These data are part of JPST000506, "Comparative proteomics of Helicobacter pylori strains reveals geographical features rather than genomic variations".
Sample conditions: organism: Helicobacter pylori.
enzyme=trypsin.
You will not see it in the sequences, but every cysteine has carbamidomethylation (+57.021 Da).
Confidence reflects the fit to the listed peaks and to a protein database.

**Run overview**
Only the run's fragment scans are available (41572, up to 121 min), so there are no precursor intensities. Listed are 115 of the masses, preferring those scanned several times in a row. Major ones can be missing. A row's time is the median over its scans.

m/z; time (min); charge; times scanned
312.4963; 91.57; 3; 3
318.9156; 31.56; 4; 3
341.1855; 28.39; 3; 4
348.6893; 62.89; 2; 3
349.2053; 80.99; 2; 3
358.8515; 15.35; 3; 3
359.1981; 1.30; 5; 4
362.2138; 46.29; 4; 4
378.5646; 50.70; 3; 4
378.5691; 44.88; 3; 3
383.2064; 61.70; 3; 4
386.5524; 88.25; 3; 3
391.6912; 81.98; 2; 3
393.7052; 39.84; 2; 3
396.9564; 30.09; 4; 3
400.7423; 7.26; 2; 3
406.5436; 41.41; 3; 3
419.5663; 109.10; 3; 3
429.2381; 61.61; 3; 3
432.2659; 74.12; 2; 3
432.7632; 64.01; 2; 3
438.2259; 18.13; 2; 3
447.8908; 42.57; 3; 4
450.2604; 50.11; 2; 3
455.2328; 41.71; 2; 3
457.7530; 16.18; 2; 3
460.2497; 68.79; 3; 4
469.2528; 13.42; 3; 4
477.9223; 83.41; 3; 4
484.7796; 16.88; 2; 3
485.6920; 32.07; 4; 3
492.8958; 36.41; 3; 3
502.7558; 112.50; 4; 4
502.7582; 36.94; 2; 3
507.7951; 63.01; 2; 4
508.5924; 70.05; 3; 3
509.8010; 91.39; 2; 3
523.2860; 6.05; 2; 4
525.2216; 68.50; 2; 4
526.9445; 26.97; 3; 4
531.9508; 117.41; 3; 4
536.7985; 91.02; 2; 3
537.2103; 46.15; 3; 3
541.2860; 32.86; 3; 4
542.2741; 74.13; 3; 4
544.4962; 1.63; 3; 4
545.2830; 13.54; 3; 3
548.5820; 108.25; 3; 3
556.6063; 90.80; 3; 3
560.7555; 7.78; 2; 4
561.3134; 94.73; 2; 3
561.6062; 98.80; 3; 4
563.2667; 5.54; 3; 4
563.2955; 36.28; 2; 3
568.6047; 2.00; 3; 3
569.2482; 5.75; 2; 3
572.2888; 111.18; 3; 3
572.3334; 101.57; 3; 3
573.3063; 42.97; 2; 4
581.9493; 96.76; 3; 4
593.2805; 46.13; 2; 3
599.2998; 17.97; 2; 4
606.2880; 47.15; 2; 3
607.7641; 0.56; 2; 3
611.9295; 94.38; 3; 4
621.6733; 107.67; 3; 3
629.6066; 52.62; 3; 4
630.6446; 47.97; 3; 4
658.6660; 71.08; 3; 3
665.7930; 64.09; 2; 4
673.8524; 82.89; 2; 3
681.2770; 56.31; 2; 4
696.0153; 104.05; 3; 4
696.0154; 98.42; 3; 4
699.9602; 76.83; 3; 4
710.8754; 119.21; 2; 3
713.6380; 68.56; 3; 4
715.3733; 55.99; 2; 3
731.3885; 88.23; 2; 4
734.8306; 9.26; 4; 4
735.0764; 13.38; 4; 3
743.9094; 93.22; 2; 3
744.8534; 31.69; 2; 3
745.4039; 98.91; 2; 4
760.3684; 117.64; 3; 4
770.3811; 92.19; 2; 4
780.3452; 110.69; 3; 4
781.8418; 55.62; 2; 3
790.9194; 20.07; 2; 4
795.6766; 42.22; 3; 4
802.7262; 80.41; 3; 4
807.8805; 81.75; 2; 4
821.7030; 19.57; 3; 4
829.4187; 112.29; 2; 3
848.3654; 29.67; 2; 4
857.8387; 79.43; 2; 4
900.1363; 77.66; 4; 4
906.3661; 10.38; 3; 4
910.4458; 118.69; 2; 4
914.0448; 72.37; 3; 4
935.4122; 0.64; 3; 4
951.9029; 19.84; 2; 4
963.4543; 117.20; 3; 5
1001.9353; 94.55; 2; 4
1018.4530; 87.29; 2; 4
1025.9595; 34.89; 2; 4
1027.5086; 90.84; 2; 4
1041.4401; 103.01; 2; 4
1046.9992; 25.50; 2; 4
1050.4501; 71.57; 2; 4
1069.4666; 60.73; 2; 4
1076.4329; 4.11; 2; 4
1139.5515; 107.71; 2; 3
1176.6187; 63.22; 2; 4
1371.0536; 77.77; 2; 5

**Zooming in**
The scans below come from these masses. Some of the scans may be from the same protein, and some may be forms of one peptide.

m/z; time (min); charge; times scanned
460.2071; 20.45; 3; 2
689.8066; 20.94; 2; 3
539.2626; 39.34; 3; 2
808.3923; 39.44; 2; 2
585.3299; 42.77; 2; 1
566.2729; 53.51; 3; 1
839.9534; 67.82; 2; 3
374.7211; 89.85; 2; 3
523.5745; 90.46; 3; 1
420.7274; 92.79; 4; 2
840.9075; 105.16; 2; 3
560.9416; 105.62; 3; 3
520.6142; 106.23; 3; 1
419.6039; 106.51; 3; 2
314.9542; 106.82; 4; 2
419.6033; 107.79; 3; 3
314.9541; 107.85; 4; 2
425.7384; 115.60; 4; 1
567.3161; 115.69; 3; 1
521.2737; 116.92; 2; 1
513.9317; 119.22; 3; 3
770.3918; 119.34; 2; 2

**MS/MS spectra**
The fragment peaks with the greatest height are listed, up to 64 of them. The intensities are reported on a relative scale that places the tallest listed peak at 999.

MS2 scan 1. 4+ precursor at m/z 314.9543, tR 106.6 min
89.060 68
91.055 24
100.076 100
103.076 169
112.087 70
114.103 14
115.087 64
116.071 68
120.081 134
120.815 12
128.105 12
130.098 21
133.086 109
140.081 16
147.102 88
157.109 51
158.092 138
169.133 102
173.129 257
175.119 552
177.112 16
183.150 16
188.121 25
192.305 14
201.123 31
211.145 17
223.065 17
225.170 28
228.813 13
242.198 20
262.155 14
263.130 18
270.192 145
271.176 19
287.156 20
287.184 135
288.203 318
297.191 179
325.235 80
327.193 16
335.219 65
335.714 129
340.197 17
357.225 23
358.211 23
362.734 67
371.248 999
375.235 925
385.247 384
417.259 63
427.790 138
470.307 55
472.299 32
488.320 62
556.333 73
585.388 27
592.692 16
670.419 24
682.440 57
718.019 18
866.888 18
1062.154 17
Matches:
  RLFRPVLSLR [confident]
Protein: a variant or close relative of Acyl-[acyl-carrier-protein]--UDP-N-acetylglucosamine O-acyltransferase (lpxA, Q9ZJL7)
Fragment ions: {"y1": 175.12, "y2": 288.20, "y3": 375.24, "y3++": 188.12, "y4": 488.32, "b2": 270.19, "b3": 417.26, "b4++": 287.18, "b5": 670.42, "b5++": 335.71, "b6++": 385.25, "y1-H2O": 157.11, "y1-NH3": 158.09, "y2-NH3": 271.18, "y3-H2O": 357.23, "y3-NH3": 358.21, "y4-H2O": 470.31, "b4-NH3": 556.33, "b5-NH3++": 327.19, "a2": 242.20, "internal LS-CO": 173.13, "internal LS": 201.12, "imm R-NH3": 112.09, "imm F": 120.08}

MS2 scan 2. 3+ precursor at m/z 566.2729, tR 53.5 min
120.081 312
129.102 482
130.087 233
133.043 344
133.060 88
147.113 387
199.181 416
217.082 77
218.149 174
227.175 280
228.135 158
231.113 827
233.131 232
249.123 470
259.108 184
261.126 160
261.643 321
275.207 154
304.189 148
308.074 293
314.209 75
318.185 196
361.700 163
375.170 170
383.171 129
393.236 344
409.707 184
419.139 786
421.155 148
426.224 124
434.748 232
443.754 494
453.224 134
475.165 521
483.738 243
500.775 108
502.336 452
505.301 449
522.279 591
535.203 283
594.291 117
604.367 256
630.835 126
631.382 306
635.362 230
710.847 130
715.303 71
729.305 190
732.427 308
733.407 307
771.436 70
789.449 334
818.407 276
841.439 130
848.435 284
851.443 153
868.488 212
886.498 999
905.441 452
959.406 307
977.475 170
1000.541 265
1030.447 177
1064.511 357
Matches:
  EFCM[+15.9949]INPGTEGGIKK [confident]
Protein: Acyl-[acyl-carrier-protein]--UDP-N-acetylglucosamine O-acyltransferase (lpxA, Q9ZJL7)
Fragment ions: {"y1": 147.11, "y2": 275.21, "y5": 502.34, "y6": 631.38, "y7": 732.43, "y8": 789.45, "y9": 886.50, "y9++": 443.75, "y10": 1000.54, "y10++": 500.78, "y12++": 630.84, "y13++": 710.85, "y1-H2O": 129.10, "y1-NH3": 130.09, "y8-H2O": 771.44, "y9-H2O": 868.49, "y9-H2O++": 434.75, "b2-H2O": 259.11, "b3-H2O": 419.14, "a2": 249.12, "internal GGI": 228.14, "internal M[+15.9949]IN": 375.17, "internal CM[+15.9949]I": 421.16, "internal CM[+15.9949]IN": 535.20, "imm F": 120.08, "imm C(cam)": 133.04}
Probable co-eluting peptide: RVHELSEDEVSSIAK (3+, m/z 566.96): y2 218.15, b3 393.24, y5 505.30, b4 522.28, y6 604.37, b5 635.36, y7 733.41, y8 848.44, b7 851.44, y9 977.48, y10 1064.51

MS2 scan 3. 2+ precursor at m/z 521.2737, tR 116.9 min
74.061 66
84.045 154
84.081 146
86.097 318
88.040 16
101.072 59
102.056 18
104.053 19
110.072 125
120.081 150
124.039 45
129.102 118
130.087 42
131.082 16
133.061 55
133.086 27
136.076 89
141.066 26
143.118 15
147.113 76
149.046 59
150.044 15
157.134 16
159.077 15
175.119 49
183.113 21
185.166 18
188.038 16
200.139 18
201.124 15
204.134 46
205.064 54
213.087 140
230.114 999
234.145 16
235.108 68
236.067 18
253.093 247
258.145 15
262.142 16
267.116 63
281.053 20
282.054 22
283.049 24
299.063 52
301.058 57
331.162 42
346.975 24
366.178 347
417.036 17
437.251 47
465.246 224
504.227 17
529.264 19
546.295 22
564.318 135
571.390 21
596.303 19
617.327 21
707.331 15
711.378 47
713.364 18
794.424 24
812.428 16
Matches:
  DHLVVFTPN [confident]
Protein: GTP cyclohydrolase-2 (ribA, O08315)
Fragment ions: {"y1": 133.06, "y2": 230.11, "y3": 331.16, "b2": 253.09, "b3": 366.18, "b4": 465.25, "b5": 564.32, "b6": 711.38, "b7": 812.43, "y2-NH3": 213.09, "b7-H2O": 794.42, "a1": 88.04, "a4": 437.25, "imm T": 74.06, "imm L/I": 86.10, "imm H": 110.07, "imm F": 120.08}

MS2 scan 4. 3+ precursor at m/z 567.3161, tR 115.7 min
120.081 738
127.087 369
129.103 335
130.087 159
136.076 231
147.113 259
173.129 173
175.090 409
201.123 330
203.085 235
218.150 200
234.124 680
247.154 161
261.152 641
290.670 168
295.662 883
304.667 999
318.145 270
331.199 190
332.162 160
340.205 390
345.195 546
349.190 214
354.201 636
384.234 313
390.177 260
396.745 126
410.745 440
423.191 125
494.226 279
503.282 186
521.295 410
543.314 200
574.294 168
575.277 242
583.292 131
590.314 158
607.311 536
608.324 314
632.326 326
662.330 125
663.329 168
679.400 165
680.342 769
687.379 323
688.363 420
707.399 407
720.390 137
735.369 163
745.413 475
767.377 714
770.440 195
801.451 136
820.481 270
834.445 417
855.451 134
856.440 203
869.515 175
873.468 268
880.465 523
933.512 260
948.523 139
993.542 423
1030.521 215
Matches:
  RINHSVLLSPSFMAK [confident]
Protein: Ribbon-helix-helix protein, CopG family (C2842_03190, A0A1V3A560)
Fragment ions: {"y1": 147.11, "y2": 218.15, "y3": 349.19, "y5": 583.29, "y6": 680.34, "y7": 767.38, "y8": 880.47, "y9": 993.54, "b3": 384.23, "b4": 521.30, "b4++": 261.15, "b5": 608.32, "b5++": 304.67, "b6": 707.40, "b6++": 354.20, "b7": 820.48, "b7++": 410.75, "y1-H2O": 129.10, "y1-NH3": 130.09, "y2-NH3": 201.12, "y3-NH3": 332.16, "y6-H2O": 662.33, "b2-NH3++": 127.09, "b4-H2O": 503.28, "b5-H2O": 590.31, "b5-H2O++": 295.66, "b6-H2O++": 345.20, "a6": 679.40, "internal MA-CO": 175.09, "internal MA": 203.09, "imm F": 120.08}

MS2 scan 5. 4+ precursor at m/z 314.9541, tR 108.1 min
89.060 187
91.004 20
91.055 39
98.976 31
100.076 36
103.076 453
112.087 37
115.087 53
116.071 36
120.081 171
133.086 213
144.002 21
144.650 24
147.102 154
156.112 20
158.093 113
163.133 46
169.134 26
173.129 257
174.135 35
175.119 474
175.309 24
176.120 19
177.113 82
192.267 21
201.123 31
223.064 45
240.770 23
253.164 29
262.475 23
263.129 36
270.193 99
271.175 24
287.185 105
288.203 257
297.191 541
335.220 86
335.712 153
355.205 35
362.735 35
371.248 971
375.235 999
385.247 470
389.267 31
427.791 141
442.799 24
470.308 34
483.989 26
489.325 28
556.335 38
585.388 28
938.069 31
The same precursor as scan 1, but 2 min later. Shared peaks include scan 1's b2, b4++, b5++, b6++, y1, y2 and y3.
Matches:
  RLFRPVLSLR [confident]
Protein: a variant or close relative of Acyl-[acyl-carrier-protein]--UDP-N-acetylglucosamine O-acyltransferase (lpxA, Q9ZJL7)
Fragment ions: {"y1": 175.12, "y2": 288.20, "y3": 375.24, "b2": 270.19, "b4++": 287.19, "b5++": 335.71, "b6++": 385.25, "y1-NH3": 158.09, "y2-NH3": 271.18, "y4-H2O": 470.31, "b2-NH3": 253.16, "b4-NH3": 556.34, "a3": 389.27, "internal LS-CO": 173.13, "internal LS": 201.12, "imm R-NH3": 112.09, "imm F": 120.08, "y1 isotope": 176.12}

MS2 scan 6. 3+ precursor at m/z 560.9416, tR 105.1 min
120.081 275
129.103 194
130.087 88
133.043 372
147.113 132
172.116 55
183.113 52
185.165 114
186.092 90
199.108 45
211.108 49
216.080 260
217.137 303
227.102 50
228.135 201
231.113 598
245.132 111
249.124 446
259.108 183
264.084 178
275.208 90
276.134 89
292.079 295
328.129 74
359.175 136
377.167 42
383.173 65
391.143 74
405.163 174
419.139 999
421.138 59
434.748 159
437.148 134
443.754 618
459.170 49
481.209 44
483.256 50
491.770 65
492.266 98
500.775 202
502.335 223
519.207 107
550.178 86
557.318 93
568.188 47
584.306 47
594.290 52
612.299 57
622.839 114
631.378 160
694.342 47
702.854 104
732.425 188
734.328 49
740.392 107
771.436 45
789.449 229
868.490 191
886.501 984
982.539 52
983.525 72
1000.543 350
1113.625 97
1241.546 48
Relative to scan 2, this peptide measures about 15.99 Da lighter. The peaks in common include scan 2's y5, y6, y7, y8, y9, y9++, y10 and y10++. Shifted by that mass, divided by the ion's charge: that scan's y12++ to 622.84, y13++ to 702.85.
Matches:
  EFCMINPGTEGGIKK [confident]
Protein: Acyl-[acyl-carrier-protein]--UDP-N-acetylglucosamine O-acyltransferase (lpxA, Q9ZJL7)
Fragment ions: {"y1": 147.11, "y2": 275.21, "y5": 502.34, "y6": 631.38, "y7": 732.43, "y8": 789.45, "y9": 886.50, "y9++": 443.75, "y10": 1000.54, "y10++": 500.78, "y11": 1113.63, "y11++": 557.32, "y12++": 622.84, "y13++": 702.85, "b3": 437.15, "b4": 568.19, "y1-H2O": 129.10, "y1-NH3": 130.09, "y8-H2O": 771.44, "y9-H2O": 868.49, "y9-H2O++": 434.75, "y10-H2O": 982.54, "y10-NH3": 983.53, "y10-H2O++": 491.77, "y10-NH3++": 492.27, "y13-NH3++": 694.34, "b2-H2O": 259.11, "b3-H2O": 419.14, "b4-H2O": 550.18, "a2": 249.12, "internal MI-CO": 217.14, "internal IN": 228.14, "internal MI": 245.13, "internal CM-CO": 264.08, "internal CM": 292.08, "internal MIN": 359.18, "internal CMI": 405.16, "internal CMIN": 519.21, "imm F": 120.08, "imm C(cam)": 133.04}

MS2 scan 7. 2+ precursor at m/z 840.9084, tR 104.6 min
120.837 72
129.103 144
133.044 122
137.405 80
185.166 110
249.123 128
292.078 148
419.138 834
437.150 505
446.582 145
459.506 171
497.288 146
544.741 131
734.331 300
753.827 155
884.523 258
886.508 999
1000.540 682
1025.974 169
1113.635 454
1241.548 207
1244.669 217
Same neutral mass as scan 6, in a different charge state and at about the same time. Recurring here: that scan's b3, y9, y10 and y11.
Matches:
  EFCMINPGTEGGIKK [fairly confident]
Protein: Acyl-[acyl-carrier-protein]--UDP-N-acetylglucosamine O-acyltransferase (lpxA, Q9ZJL7)
Fragment ions: {"y9": 886.51, "y10": 1000.54, "y11": 1113.64, "y12": 1244.67, "b3": 437.15, "y1-H2O": 129.10, "b3-H2O": 419.14, "a2": 249.12, "internal CM": 292.08, "imm C(cam)": 133.04}

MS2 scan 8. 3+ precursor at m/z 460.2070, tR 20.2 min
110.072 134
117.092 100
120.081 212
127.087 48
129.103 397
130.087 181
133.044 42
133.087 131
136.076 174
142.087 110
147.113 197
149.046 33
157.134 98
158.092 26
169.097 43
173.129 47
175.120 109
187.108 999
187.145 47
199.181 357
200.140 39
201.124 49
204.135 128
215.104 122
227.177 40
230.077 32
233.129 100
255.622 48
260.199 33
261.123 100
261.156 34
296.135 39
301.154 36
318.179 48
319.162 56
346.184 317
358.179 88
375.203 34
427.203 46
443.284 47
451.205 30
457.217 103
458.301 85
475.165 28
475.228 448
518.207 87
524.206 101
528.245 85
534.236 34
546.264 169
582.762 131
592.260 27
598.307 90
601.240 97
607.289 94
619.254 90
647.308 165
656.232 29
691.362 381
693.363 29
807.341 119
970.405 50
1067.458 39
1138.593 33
Matches:
  DVPPYCTAEGNR [confident]
Protein: a variant or close relative of Acyl-[acyl-carrier-protein]--UDP-N-acetylglucosamine O-acyltransferase (lpxA, Q9ZJL7)
Fragment ions: {"y1": 175.12, "y3": 346.18, "y4": 475.23, "y5": 546.26, "y6": 647.31, "y7": 807.34, "y8": 970.41, "y9": 1067.46, "y9++": 534.24, "y10++": 582.76, "b2": 215.10, "y1-NH3": 158.09, "y4-H2O": 457.22, "y5-H2O": 528.25, "a2": 187.11, "internal PY-CO": 233.13, "internal PY": 261.12, "internal PPY": 358.18, "internal PPYC": 518.21, "internal PPYCT": 619.25, "imm C(cam)": 133.04, "imm Y": 136.08}

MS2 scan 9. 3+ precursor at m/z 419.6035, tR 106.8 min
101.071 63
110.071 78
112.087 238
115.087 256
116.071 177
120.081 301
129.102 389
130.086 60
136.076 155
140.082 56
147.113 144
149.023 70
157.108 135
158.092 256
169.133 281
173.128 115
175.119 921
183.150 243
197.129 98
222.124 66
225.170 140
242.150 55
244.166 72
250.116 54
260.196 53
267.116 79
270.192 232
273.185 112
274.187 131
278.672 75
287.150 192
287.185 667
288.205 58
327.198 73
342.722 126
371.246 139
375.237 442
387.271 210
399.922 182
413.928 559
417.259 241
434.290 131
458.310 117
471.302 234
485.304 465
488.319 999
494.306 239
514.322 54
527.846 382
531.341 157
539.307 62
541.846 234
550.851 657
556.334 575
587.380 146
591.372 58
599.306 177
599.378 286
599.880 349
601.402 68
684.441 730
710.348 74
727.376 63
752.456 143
The same neutral mass as scan 1, in a different charge state and at about the same time. Recurring here: that scan's b2, b3, b4++, y1, y2, y3 and y4.
Matches:
  RLFRPVLSLR [confident]
Protein: a variant or close relative of Acyl-[acyl-carrier-protein]--UDP-N-acetylglucosamine O-acyltransferase (lpxA, Q9ZJL7)
Fragment ions: {"y1": 175.12, "y2": 288.21, "y3": 375.24, "y4": 488.32, "y5": 587.38, "y6": 684.44, "y6++": 342.72, "y8++": 494.31, "y9++": 550.85, "b2": 270.19, "b3": 417.26, "b4++": 287.19, "b8++": 485.30, "b9++": 541.85, "y1-H2O": 157.11, "y1-NH3": 158.09, "b4-NH3": 556.33, "b4-NH3++": 278.67, "b5-NH3++": 327.20, "b6-NH3": 752.46, "precursor-NH3+++": 413.93, "internal PV-CO": 169.13, "internal PV": 197.13, "imm R-NH3": 112.09, "imm F": 120.08}

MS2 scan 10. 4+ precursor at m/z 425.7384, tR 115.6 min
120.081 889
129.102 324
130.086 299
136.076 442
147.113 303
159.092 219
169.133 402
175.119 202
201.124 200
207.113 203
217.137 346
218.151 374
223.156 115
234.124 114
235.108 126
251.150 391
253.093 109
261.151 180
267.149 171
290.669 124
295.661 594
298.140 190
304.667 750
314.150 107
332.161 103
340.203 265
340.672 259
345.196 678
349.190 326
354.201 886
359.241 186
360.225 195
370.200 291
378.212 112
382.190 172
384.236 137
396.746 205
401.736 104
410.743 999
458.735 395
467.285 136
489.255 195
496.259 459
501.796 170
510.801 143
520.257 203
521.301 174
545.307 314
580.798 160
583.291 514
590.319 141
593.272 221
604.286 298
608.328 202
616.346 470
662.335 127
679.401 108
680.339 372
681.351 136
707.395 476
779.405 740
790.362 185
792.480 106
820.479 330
Same neutral mass as scan 4, in a different charge state and at about the same time. Recurring here: that scan's b6++, b7, b7++, y1, y2, y3, y5 and y6.
Matches:
  RINHSVLLSPSFMAK [confident]
Protein: Ribbon-helix-helix protein, CopG family (C2842_03190, A0A1V3A560)
Fragment ions: {"y1": 147.11, "y2": 218.15, "y3": 349.19, "y4": 496.26, "y5": 583.29, "y6": 680.34, "y6++": 340.67, "b3": 384.24, "b4++": 261.15, "b5": 608.33, "b5++": 304.67, "b6": 707.40, "b6++": 354.20, "b7": 820.48, "b7++": 410.74, "b8++": 467.29, "b9++": 510.80, "y1-H2O": 129.10, "y1-NH3": 130.09, "y2-NH3": 201.12, "y3-NH3": 332.16, "y6-H2O": 662.34, "b5-H2O++": 295.66, "b6-H2O++": 345.20, "b7-H2O++": 401.74, "b9-H2O++": 501.80, "a6": 679.40, "a7": 792.48, "internal SF-CO": 207.11, "internal SF": 235.11, "imm F": 120.08}
Probable co-eluting peptide: LMLHYAGELAR (3+, m/z 425.23): y1 175.12, y3 359.24, y5 545.31, y6 616.35, y7 779.41

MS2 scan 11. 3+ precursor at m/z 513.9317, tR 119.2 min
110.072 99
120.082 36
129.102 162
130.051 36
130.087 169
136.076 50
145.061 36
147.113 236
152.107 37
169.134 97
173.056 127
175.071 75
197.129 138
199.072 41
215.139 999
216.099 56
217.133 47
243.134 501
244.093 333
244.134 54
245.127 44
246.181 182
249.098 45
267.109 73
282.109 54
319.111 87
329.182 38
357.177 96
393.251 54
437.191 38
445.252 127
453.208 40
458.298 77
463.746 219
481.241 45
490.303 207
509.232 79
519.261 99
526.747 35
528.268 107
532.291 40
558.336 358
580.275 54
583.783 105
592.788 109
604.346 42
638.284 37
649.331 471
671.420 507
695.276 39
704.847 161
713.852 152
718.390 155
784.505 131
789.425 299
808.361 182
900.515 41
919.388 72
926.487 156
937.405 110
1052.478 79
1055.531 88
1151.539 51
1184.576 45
Matches:
  LELEEHANNPFVK [confident]
Protein: Acyl-[acyl-carrier-protein]--UDP-N-acetylglucosamine O-acyltransferase (lpxA, Q9ZJL7)
Fragment ions: {"y1": 147.11, "y2": 246.18, "y3": 393.25, "y3++": 197.13, "y4": 490.30, "y5": 604.35, "y6": 718.39, "y7": 789.43, "y8": 926.49, "y8++": 463.75, "y9": 1055.53, "y9++": 528.27, "y10": 1184.58, "y10++": 592.79, "y11++": 649.33, "y12++": 713.85, "b2": 243.13, "y1-H2O": 129.10, "y1-NH3": 130.09, "y9-H2O++": 519.26, "y10-H2O++": 583.78, "y12-H2O++": 704.85, "a2": 215.14, "internal PF-CO": 217.13, "internal PF": 245.13, "internal EH-H2O": 249.10, "internal EH": 267.11, "internal HANN": 437.19, "internal LEEH": 509.23, "imm H": 110.07, "imm F": 120.08}

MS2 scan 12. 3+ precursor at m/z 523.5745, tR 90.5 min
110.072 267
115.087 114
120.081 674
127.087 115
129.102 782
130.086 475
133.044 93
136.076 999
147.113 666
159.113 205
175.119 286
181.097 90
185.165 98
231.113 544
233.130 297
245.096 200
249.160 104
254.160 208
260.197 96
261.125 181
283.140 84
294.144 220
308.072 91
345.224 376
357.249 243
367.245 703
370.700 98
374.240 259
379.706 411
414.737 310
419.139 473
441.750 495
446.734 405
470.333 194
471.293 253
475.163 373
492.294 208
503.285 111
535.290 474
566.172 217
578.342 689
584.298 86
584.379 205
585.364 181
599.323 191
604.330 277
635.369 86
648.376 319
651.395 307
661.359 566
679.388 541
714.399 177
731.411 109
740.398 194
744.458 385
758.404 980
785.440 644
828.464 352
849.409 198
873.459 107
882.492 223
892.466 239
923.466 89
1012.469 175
Relative to scan 2, this peptide measures about 128.10 Da lighter. Recurring here: that scan's y1. Moved by the same mass, divided by the ion's charge: scan 2's y5 to 374.24 (y4 here), y6 to 503.29 (y5 here), y7 to 604.33 (y6 here), y9 to 758.40 (y8 here), y9++ to 379.71 (y8++ here).
Matches:
  EFCM[+15.9949]INPGTEGGIK [confident]
Protein: Acyl-[acyl-carrier-protein]--UDP-N-acetylglucosamine O-acyltransferase (lpxA, Q9ZJL7)
Fragment ions: {"y1": 147.11, "y2": 260.20, "y3++": 159.11, "y4": 374.24, "y5": 503.29, "y6": 604.33, "y8": 758.40, "y8++": 379.71, "y1-H2O": 129.10, "y1-NH3": 130.09, "y8-H2O": 740.40, "y8-H2O++": 370.70, "b3-H2O": 419.14, "b4-H2O": 566.17, "imm F": 120.08, "imm C(cam)": 133.04}
Probable co-eluting peptide: YPAEDLPIK (2+, m/z 523.28): b2 261.13, y3 357.25, y4 470.33, y5 585.36, y6 714.40, y7 785.44, y8 882.49

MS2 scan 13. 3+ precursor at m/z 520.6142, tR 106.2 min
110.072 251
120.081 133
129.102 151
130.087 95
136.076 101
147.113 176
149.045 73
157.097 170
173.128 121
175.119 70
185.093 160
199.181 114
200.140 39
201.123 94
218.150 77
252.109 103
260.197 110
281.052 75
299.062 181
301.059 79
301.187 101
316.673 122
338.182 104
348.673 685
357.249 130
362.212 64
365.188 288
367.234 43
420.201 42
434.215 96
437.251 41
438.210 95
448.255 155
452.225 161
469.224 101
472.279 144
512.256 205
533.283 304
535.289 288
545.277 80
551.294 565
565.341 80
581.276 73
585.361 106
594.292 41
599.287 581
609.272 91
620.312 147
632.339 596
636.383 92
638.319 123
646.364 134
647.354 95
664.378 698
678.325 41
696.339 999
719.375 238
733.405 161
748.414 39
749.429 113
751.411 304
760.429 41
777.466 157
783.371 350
Matches:
  INHSVLLSPSFM[+15.9949]AK [confident]
Protein: Ribbon-helix-helix protein, CopG family (C2842_03190, A0A1V3A560)
Fragment ions: {"y1": 147.11, "y2": 218.15, "y4": 512.26, "y5": 599.29, "y6": 696.34, "y6++": 348.67, "y7": 783.37, "b4": 452.23, "b5": 551.29, "b6": 664.38, "b7": 777.47, "y1-H2O": 129.10, "y1-NH3": 130.09, "y2-NH3": 201.12, "y3-CH4SO": 301.19, "y4-CH4SO": 448.26, "y5-CH4SO": 535.29, "y5-H2O": 581.28, "y6-CH4SO": 632.34, "y6-H2O": 678.33, "y6-CH4SO++": 316.67, "y7-CH4SO": 719.38, "b4-H2O": 434.22, "b5-H2O": 533.28, "b6-H2O": 646.36, "b6-NH3": 647.35, "b7-NH3": 760.43, "a2": 200.14, "a6": 636.38, "internal SP-CO": 157.10, "internal SP": 185.09, "internal NH": 252.11, "internal HSVL": 437.25, "internal NHSV": 438.21, "imm H": 110.07, "imm F": 120.08}

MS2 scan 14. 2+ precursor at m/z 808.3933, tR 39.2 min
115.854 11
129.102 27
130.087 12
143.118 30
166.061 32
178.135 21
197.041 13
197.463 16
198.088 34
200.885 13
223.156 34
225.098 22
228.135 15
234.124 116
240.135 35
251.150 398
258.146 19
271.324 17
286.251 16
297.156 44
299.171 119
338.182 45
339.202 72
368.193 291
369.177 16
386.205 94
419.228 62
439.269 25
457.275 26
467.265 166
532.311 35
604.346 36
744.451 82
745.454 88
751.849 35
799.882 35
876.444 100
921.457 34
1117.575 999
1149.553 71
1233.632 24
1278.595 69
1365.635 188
Matches:
  LHSECLTGDALGSQK [confident]
Protein: GTP cyclohydrolase-2 (ribA, O08315)
Fragment ions: {"y4": 419.23, "y5": 532.31, "y9": 876.44, "y11": 1149.55, "y12": 1278.60, "y13": 1365.64, "y14++": 751.85, "b2": 251.15, "b3": 338.18, "y1-H2O": 129.10, "y1-NH3": 130.09, "y2-NH3": 258.15, "a2": 223.16, "precursor-NH3++": 799.88, "internal LGSQ": 386.21}

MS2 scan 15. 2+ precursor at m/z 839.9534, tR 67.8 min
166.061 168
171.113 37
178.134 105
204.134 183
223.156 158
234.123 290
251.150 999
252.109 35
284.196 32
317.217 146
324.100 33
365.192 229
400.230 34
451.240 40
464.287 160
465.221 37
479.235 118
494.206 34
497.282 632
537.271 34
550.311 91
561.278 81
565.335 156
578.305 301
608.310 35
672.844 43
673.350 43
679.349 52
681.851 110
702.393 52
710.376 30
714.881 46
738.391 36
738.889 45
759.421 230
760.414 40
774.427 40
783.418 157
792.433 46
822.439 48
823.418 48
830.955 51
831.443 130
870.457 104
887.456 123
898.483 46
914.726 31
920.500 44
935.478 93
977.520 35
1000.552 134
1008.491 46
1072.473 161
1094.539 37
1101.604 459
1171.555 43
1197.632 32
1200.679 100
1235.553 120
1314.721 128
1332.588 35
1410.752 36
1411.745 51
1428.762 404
Matches:
  LHNNVTLQGHTFIGK [confident]
Protein: Acyl-[acyl-carrier-protein]--UDP-N-acetylglucosamine O-acyltransferase (lpxA, Q9ZJL7)
Fragment ions: {"y2": 204.13, "y3": 317.22, "y4": 464.29, "y5": 565.34, "y6": 702.39, "y7": 759.42, "y8": 887.46, "y9": 1000.55, "y10": 1101.60, "y11": 1200.68, "y12": 1314.72, "y13": 1428.76, "y13++": 714.88, "y14++": 783.42, "b2": 251.15, "b3": 365.19, "b4": 479.24, "b5": 578.31, "b6": 679.35, "b7": 792.43, "b8": 920.50, "b9": 977.52, "b11++": 608.31, "b12++": 681.85, "b13++": 738.39, "y8-NH3": 870.46, "y13-H2O": 1410.75, "y13-NH3": 1411.75, "b5-NH3": 561.28, "b7-H2O": 774.43, "b11-H2O": 1197.63, "b12-H2O++": 672.84, "a2": 223.16, "a4": 451.24, "a5": 550.31, "precursor-H2O++": 830.96, "precursor-NH3++": 831.44, "internal HN": 252.11, "internal HNNV": 465.22, "b12-H2O++ isotope": 673.35, "b13++ isotope": 738.89}
Probable co-eluting peptide: VALCYGQM[+15.9949]NEPPGAR (2+, m/z 839.89): b2 171.11, b3 284.20, y4 400.23, y5 497.28, y11 1235.55

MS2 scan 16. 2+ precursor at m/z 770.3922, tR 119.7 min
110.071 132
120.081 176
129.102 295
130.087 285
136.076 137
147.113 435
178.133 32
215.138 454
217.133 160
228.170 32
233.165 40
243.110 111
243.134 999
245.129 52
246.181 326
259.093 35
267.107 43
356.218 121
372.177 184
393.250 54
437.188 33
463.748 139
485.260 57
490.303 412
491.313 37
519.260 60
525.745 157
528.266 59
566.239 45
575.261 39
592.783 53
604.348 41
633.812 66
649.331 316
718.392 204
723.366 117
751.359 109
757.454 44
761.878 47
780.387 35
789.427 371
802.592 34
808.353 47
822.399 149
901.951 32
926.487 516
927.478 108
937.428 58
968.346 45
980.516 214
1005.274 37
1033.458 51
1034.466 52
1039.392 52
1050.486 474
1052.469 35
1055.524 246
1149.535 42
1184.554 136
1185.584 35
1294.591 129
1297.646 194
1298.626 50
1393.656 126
Same neutral mass as scan 11, at another charge. Recurring here: that scan's y6, y7, y8, y8++, y9, y9++, y10++ and y11++.
Matches:
  LELEEHANNPFVK [confident]
Protein: Acyl-[acyl-carrier-protein]--UDP-N-acetylglucosamine O-acyltransferase (lpxA, Q9ZJL7)
Fragment ions: {"y1": 147.11, "y2": 246.18, "y3": 393.25, "y4": 490.30, "y5": 604.35, "y6": 718.39, "y7": 789.43, "y8": 926.49, "y8++": 463.75, "y9": 1055.52, "y9++": 528.27, "y10++": 592.78, "y11": 1297.65, "y11++": 649.33, "b2": 243.13, "b3": 356.22, "b4": 485.26, "b6": 751.36, "b7": 822.40, "b9": 1050.49, "b9++": 525.75, "b11": 1294.59, "y1-H2O": 129.10, "y1-NH3": 130.09, "y2-H2O": 228.17, "y9-H2O++": 519.26, "b9-NH3": 1033.46, "a2": 215.14, "a6": 723.37, "precursor-NH3++": 761.88, "internal PF-CO": 217.13, "internal PF": 245.13, "internal EE": 259.09, "internal EH": 267.11, "internal ELE": 372.18, "internal HANN": 437.19, "imm H": 110.07, "imm F": 120.08, "b9-NH3 isotope": 1034.47}

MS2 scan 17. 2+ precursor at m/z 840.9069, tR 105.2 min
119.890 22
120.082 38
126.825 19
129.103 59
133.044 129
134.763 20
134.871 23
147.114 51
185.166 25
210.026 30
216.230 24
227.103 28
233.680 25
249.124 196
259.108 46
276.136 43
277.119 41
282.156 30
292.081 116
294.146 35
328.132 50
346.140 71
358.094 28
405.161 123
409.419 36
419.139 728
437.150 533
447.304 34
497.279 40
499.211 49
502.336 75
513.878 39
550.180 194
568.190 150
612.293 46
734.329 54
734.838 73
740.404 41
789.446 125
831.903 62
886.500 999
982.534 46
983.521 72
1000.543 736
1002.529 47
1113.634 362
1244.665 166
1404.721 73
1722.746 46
The same precursor as scan 7. Shared peaks include that scan's b3, y9, y10, y11 and y12.
Matches:
  EFCMINPGTEGGIKK [confident]
Protein: Acyl-[acyl-carrier-protein]--UDP-N-acetylglucosamine O-acyltransferase (lpxA, Q9ZJL7)
Fragment ions: {"y1": 147.11, "y5": 502.34, "y8": 789.45, "y9": 886.50, "y10": 1000.54, "y11": 1113.63, "y12": 1244.67, "b2": 277.12, "b3": 437.15, "b4": 568.19, "y1-H2O": 129.10, "y10-H2O": 982.53, "y10-NH3": 983.52, "b2-H2O": 259.11, "b3-H2O": 419.14, "b4-H2O": 550.18, "a2": 249.12, "precursor-H2O++": 831.90, "internal CM": 292.08, "internal CMI": 405.16, "imm F": 120.08, "imm C(cam)": 133.04}

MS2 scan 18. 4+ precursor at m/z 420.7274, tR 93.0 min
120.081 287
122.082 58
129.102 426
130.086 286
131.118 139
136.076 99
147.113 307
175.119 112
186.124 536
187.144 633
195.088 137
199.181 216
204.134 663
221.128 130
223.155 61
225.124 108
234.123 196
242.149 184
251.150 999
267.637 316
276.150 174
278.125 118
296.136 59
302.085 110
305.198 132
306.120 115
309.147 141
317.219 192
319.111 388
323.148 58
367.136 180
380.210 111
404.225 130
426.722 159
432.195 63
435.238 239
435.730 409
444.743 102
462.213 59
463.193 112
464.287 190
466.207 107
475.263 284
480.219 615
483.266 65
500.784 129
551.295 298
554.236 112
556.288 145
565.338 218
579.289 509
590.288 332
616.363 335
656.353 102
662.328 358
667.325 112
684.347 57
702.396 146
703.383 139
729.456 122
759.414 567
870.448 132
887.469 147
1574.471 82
Relative to scan 15, this peptide measures about 0.99 Da heavier. The peaks in common include scan 15's b2, y2, y3, y4, y5, y6, y7 and y8. Moved by the same mass: scan 15's b4 to 480.22, b5 to 579.29.
Matches:
  LHNN[+0.9840]VTLQGHTFIGK [leaning]
  LHN[+0.9840]NVTLQGHTFIGK [doubtful]
The fragments leave the site open.
Protein: Acyl-[acyl-carrier-protein]--UDP-N-acetylglucosamine O-acyltransferase (lpxA, Q9ZJL7)
Fragment ions for the first candidate: {"y1": 147.11, "y2": 204.13, "y3": 317.22, "y4": 464.29, "y5": 565.34, "y6": 702.40, "y7": 759.41, "y7++": 380.21, "y8": 887.47, "y9++": 500.78, "b2": 251.15, "b4": 480.22, "b5": 579.29, "y1-H2O": 129.10, "y1-NH3": 130.09, "y2-H2O": 186.12, "y8-NH3": 870.45, "y8-H2O++": 435.24, "y8-NH3++": 435.73, "b4-H2O": 462.21, "b4-NH3": 463.19, "b6-H2O": 662.33, "a2": 223.16, "a5": 551.30, "internal GH": 195.09, "internal LQ": 242.15, "internal GHT-H2O": 278.13, "internal GHT": 296.14, "internal QGH": 323.15, "internal HNN[+0.9840]": 367.14, "internal HNN[+0.9840]V": 466.21, "imm F": 120.08}

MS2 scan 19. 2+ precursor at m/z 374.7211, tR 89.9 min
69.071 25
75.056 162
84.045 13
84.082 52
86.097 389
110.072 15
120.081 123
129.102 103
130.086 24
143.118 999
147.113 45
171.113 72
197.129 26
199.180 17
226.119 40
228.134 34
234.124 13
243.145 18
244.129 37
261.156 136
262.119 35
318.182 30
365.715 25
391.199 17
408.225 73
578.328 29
Matches:
  GIGLFNK [confident]
Protein: GTP cyclohydrolase-2 (ribA, O08315)
Fragment ions: {"y1": 147.11, "y2": 261.16, "y3": 408.23, "y5": 578.33, "b2": 171.11, "b3": 228.13, "y1-H2O": 129.10, "y1-NH3": 130.09, "y2-H2O": 243.15, "y2-NH3": 244.13, "y3-NH3": 391.20, "a2": 143.12, "precursor-H2O++": 365.72, "internal FN-CO": 234.12, "internal FN": 262.12, "internal GLF": 318.18, "imm K-NH3": 84.08, "imm L/I": 86.10, "imm F": 120.08}

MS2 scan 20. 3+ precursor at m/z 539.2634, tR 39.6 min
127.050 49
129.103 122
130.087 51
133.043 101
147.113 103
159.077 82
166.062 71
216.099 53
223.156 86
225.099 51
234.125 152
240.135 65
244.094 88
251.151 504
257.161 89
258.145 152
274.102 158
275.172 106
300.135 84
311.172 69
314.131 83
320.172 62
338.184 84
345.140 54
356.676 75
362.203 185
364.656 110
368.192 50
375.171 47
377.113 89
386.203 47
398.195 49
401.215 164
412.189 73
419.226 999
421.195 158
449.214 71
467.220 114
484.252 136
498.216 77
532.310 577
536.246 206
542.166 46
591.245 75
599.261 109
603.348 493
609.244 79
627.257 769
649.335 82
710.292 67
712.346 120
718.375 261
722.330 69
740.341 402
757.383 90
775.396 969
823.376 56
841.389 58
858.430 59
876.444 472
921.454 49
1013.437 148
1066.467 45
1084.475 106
The same neutral mass as scan 14, in a different charge state and at about the same time. Recurring here: scan 14's b2, b3, y4, y5 and y9.
Matches:
  LHSECLTGDALGSQK [confident]
Protein: GTP cyclohydrolase-2 (ribA, O08315)
Fragment ions: {"y1": 147.11, "y2": 275.17, "y3": 362.20, "y4": 419.23, "y5": 532.31, "y6": 603.35, "y7": 718.38, "y8": 775.40, "y9": 876.44, "b2": 251.15, "b3": 338.18, "b5": 627.26, "b5++": 314.13, "b6": 740.34, "b7": 841.39, "b7++": 421.20, "b9": 1013.44, "b10": 1084.48, "y1-H2O": 129.10, "y1-NH3": 130.09, "y2-H2O": 257.16, "y2-NH3": 258.15, "y4-H2O": 401.22, "y8-H2O": 757.38, "y9-H2O": 858.43, "b3-H2O": 320.17, "b4-H2O": 449.21, "b5-H2O": 609.24, "b6-H2O": 722.33, "b7-H2O": 823.38, "b7-H2O++": 412.19, "b9-H2O++": 498.22, "b10-H2O": 1066.47, "a2": 223.16, "a5": 599.26, "a6": 712.35, "internal TG": 159.08, "internal SQ": 216.10, "internal HS": 225.10, "internal GDA": 244.09, "internal TGD": 274.10, "internal TGDA": 345.14, "internal CLT": 375.17, "internal SEC": 377.11, "internal LGSQ": 386.20, "imm C(cam)": 133.04}

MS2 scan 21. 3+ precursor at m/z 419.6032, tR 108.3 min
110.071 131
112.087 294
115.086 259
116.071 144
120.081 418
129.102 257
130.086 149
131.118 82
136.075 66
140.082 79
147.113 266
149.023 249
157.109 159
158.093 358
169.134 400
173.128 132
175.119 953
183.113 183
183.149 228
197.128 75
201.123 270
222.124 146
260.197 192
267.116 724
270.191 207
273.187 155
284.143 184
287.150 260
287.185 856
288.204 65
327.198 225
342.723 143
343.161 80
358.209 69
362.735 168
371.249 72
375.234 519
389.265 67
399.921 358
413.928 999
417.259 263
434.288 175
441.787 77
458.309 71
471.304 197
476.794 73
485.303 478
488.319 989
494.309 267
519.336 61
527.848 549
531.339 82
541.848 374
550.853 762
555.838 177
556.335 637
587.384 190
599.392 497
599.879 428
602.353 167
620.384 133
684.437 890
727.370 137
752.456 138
The same neutral mass as scan 1, in a different charge state, but 2 min later. Recurring here: scan 1's b2, b3, b4++, y1, y2, y3 and y4.
Matches:
  RLFRPVLSLR [confident]
Protein: a variant or close relative of Acyl-[acyl-carrier-protein]--UDP-N-acetylglucosamine O-acyltransferase (lpxA, Q9ZJL7)
Fragment ions: {"y1": 175.12, "y2": 288.20, "y3": 375.23, "y4": 488.32, "y5": 587.38, "y6": 684.44, "y6++": 342.72, "y8++": 494.31, "y9++": 550.85, "b2": 270.19, "b3": 417.26, "b4++": 287.19, "b7++": 441.79, "b8++": 485.30, "b9++": 541.85, "y1-H2O": 157.11, "y1-NH3": 158.09, "y3-NH3": 358.21, "b4-NH3": 556.34, "b5-NH3++": 327.20, "b6-NH3": 752.46, "b8-NH3++": 476.79, "a3": 389.27, "precursor-NH3+++": 413.93, "internal PV-CO": 169.13, "internal LS-CO": 173.13, "internal LS-H2O": 183.11, "internal PV": 197.13, "internal LS": 201.12, "imm R-NH3": 112.09, "imm F": 120.08}

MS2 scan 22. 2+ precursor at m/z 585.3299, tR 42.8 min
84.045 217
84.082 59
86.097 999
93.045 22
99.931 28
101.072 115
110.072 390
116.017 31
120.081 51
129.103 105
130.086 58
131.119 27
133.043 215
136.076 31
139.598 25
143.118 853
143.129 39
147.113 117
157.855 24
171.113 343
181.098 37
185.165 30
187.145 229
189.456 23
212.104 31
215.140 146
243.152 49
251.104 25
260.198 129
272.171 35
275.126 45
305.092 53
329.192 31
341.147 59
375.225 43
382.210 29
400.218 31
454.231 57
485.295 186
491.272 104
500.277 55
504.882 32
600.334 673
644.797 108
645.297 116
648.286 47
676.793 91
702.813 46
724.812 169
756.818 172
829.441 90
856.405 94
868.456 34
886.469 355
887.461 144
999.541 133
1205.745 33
Matches:
  AVLGTQPQDLK [confident]
Protein: Acyl-[acyl-carrier-protein]--UDP-N-acetylglucosamine O-acyltransferase (lpxA, Q9ZJL7)
Fragment ions: {"y1": 147.11, "y2": 260.20, "y3": 375.23, "y5": 600.33, "y7": 829.44, "y8": 886.47, "y9": 999.54, "y9++": 500.28, "b2": 171.11, "y1-H2O": 129.10, "y1-NH3": 130.09, "y8-H2O": 868.46, "y9-H2O++": 491.27, "a2": 143.12, "internal PQD": 341.15, "internal LGTQ": 400.22, "internal PQDL": 454.23, "imm Q-NH3": 84.05, "imm K-NH3": 84.08, "imm L/I": 86.10, "imm Q": 101.07}

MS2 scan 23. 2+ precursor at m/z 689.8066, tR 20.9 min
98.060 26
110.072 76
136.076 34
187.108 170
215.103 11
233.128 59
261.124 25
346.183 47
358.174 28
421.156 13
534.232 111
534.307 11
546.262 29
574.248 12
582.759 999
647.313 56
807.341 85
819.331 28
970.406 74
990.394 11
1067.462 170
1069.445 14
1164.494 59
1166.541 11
The same neutral mass as scan 8, in a different charge state. Recurring here: that scan's y3, y5, y6, y7, y8, y9, y9++ and y10++.
Matches:
  DVPPYCTAEGNR [confident]
Protein: a variant or close relative of Acyl-[acyl-carrier-protein]--UDP-N-acetylglucosamine O-acyltransferase (lpxA, Q9ZJL7)
Fragment ions: {"y3": 346.18, "y5": 546.26, "y6": 647.31, "y7": 807.34, "y8": 970.41, "y9": 1067.46, "y9++": 534.23, "y10++": 582.76, "b2": 215.10, "y10-NH3++": 574.25, "a2": 187.11, "internal PY-CO": 233.13, "internal PY": 261.12, "internal PPY": 358.17, "internal PYC": 421.16, "imm Y": 136.08}

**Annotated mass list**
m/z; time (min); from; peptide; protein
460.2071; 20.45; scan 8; DVPPYCTAEGNR; a variant or close relative of lpxA
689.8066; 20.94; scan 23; DVPPYCTAEGNR; a variant or close relative of lpxA
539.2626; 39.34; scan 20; LHSECLTGDALGSQK; ribA
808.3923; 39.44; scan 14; LHSECLTGDALGSQK; ribA
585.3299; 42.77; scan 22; AVLGTQPQDLK; lpxA
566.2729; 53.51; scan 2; EFCM[+15.9949]INPGTEGGIKK; lpxA
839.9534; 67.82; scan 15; LHNNVTLQGHTFIGK; lpxA
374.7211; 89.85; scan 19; GIGLFNK; ribA
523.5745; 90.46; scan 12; EFCM[+15.9949]INPGTEGGIK; lpxA
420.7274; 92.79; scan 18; LHNN[+0.9840]VTLQGHTFIGK (site uncertain); lpxA
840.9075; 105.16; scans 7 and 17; EFCMINPGTEGGIKK; lpxA
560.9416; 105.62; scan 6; EFCMINPGTEGGIKK; lpxA
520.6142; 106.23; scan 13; INHSVLLSPSFM[+15.9949]AK; Ribbon-helix-helix protein, CopG family (A0A1V3A560)
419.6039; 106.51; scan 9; RLFRPVLSLR; a variant or close relative of lpxA
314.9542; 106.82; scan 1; RLFRPVLSLR; a variant or close relative of lpxA
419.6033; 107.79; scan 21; RLFRPVLSLR; a variant or close relative of lpxA
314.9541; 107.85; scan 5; RLFRPVLSLR; a variant or close relative of lpxA
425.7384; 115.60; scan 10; RINHSVLLSPSFMAK; Ribbon-helix-helix protein, CopG family (A0A1V3A560)
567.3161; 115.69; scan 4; RINHSVLLSPSFMAK; Ribbon-helix-helix protein, CopG family (A0A1V3A560)
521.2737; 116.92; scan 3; DHLVVFTPN; ribA
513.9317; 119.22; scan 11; LELEEHANNPFVK; lpxA
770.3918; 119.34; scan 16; LELEEHANNPFVK; lpxA

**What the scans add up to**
- Scans 1, 2, 5, 6, 7, 8, 9, 11, 12, 15, 16, 17, 18, 21, 22 and 23: 7 peptides of Acyl-[acyl-carrier-protein]--UDP-N-acetylglucosamine O-acyltransferase (lpxA, Q9ZJL7) or of its close relatives.
- Scans 3, 14, 19 and 20: 3 peptides of GTP cyclohydrolase-2 (ribA, O08315). These scans cover residues 34-42, 51-65 and 95-101 of its 192 residues.
- Scans 4, 10 and 13: 2 peptides of Ribbon-helix-helix protein, CopG family (C2842_03190, A0A1V3A560). These scans cover residues 68-82 of its 111 residues.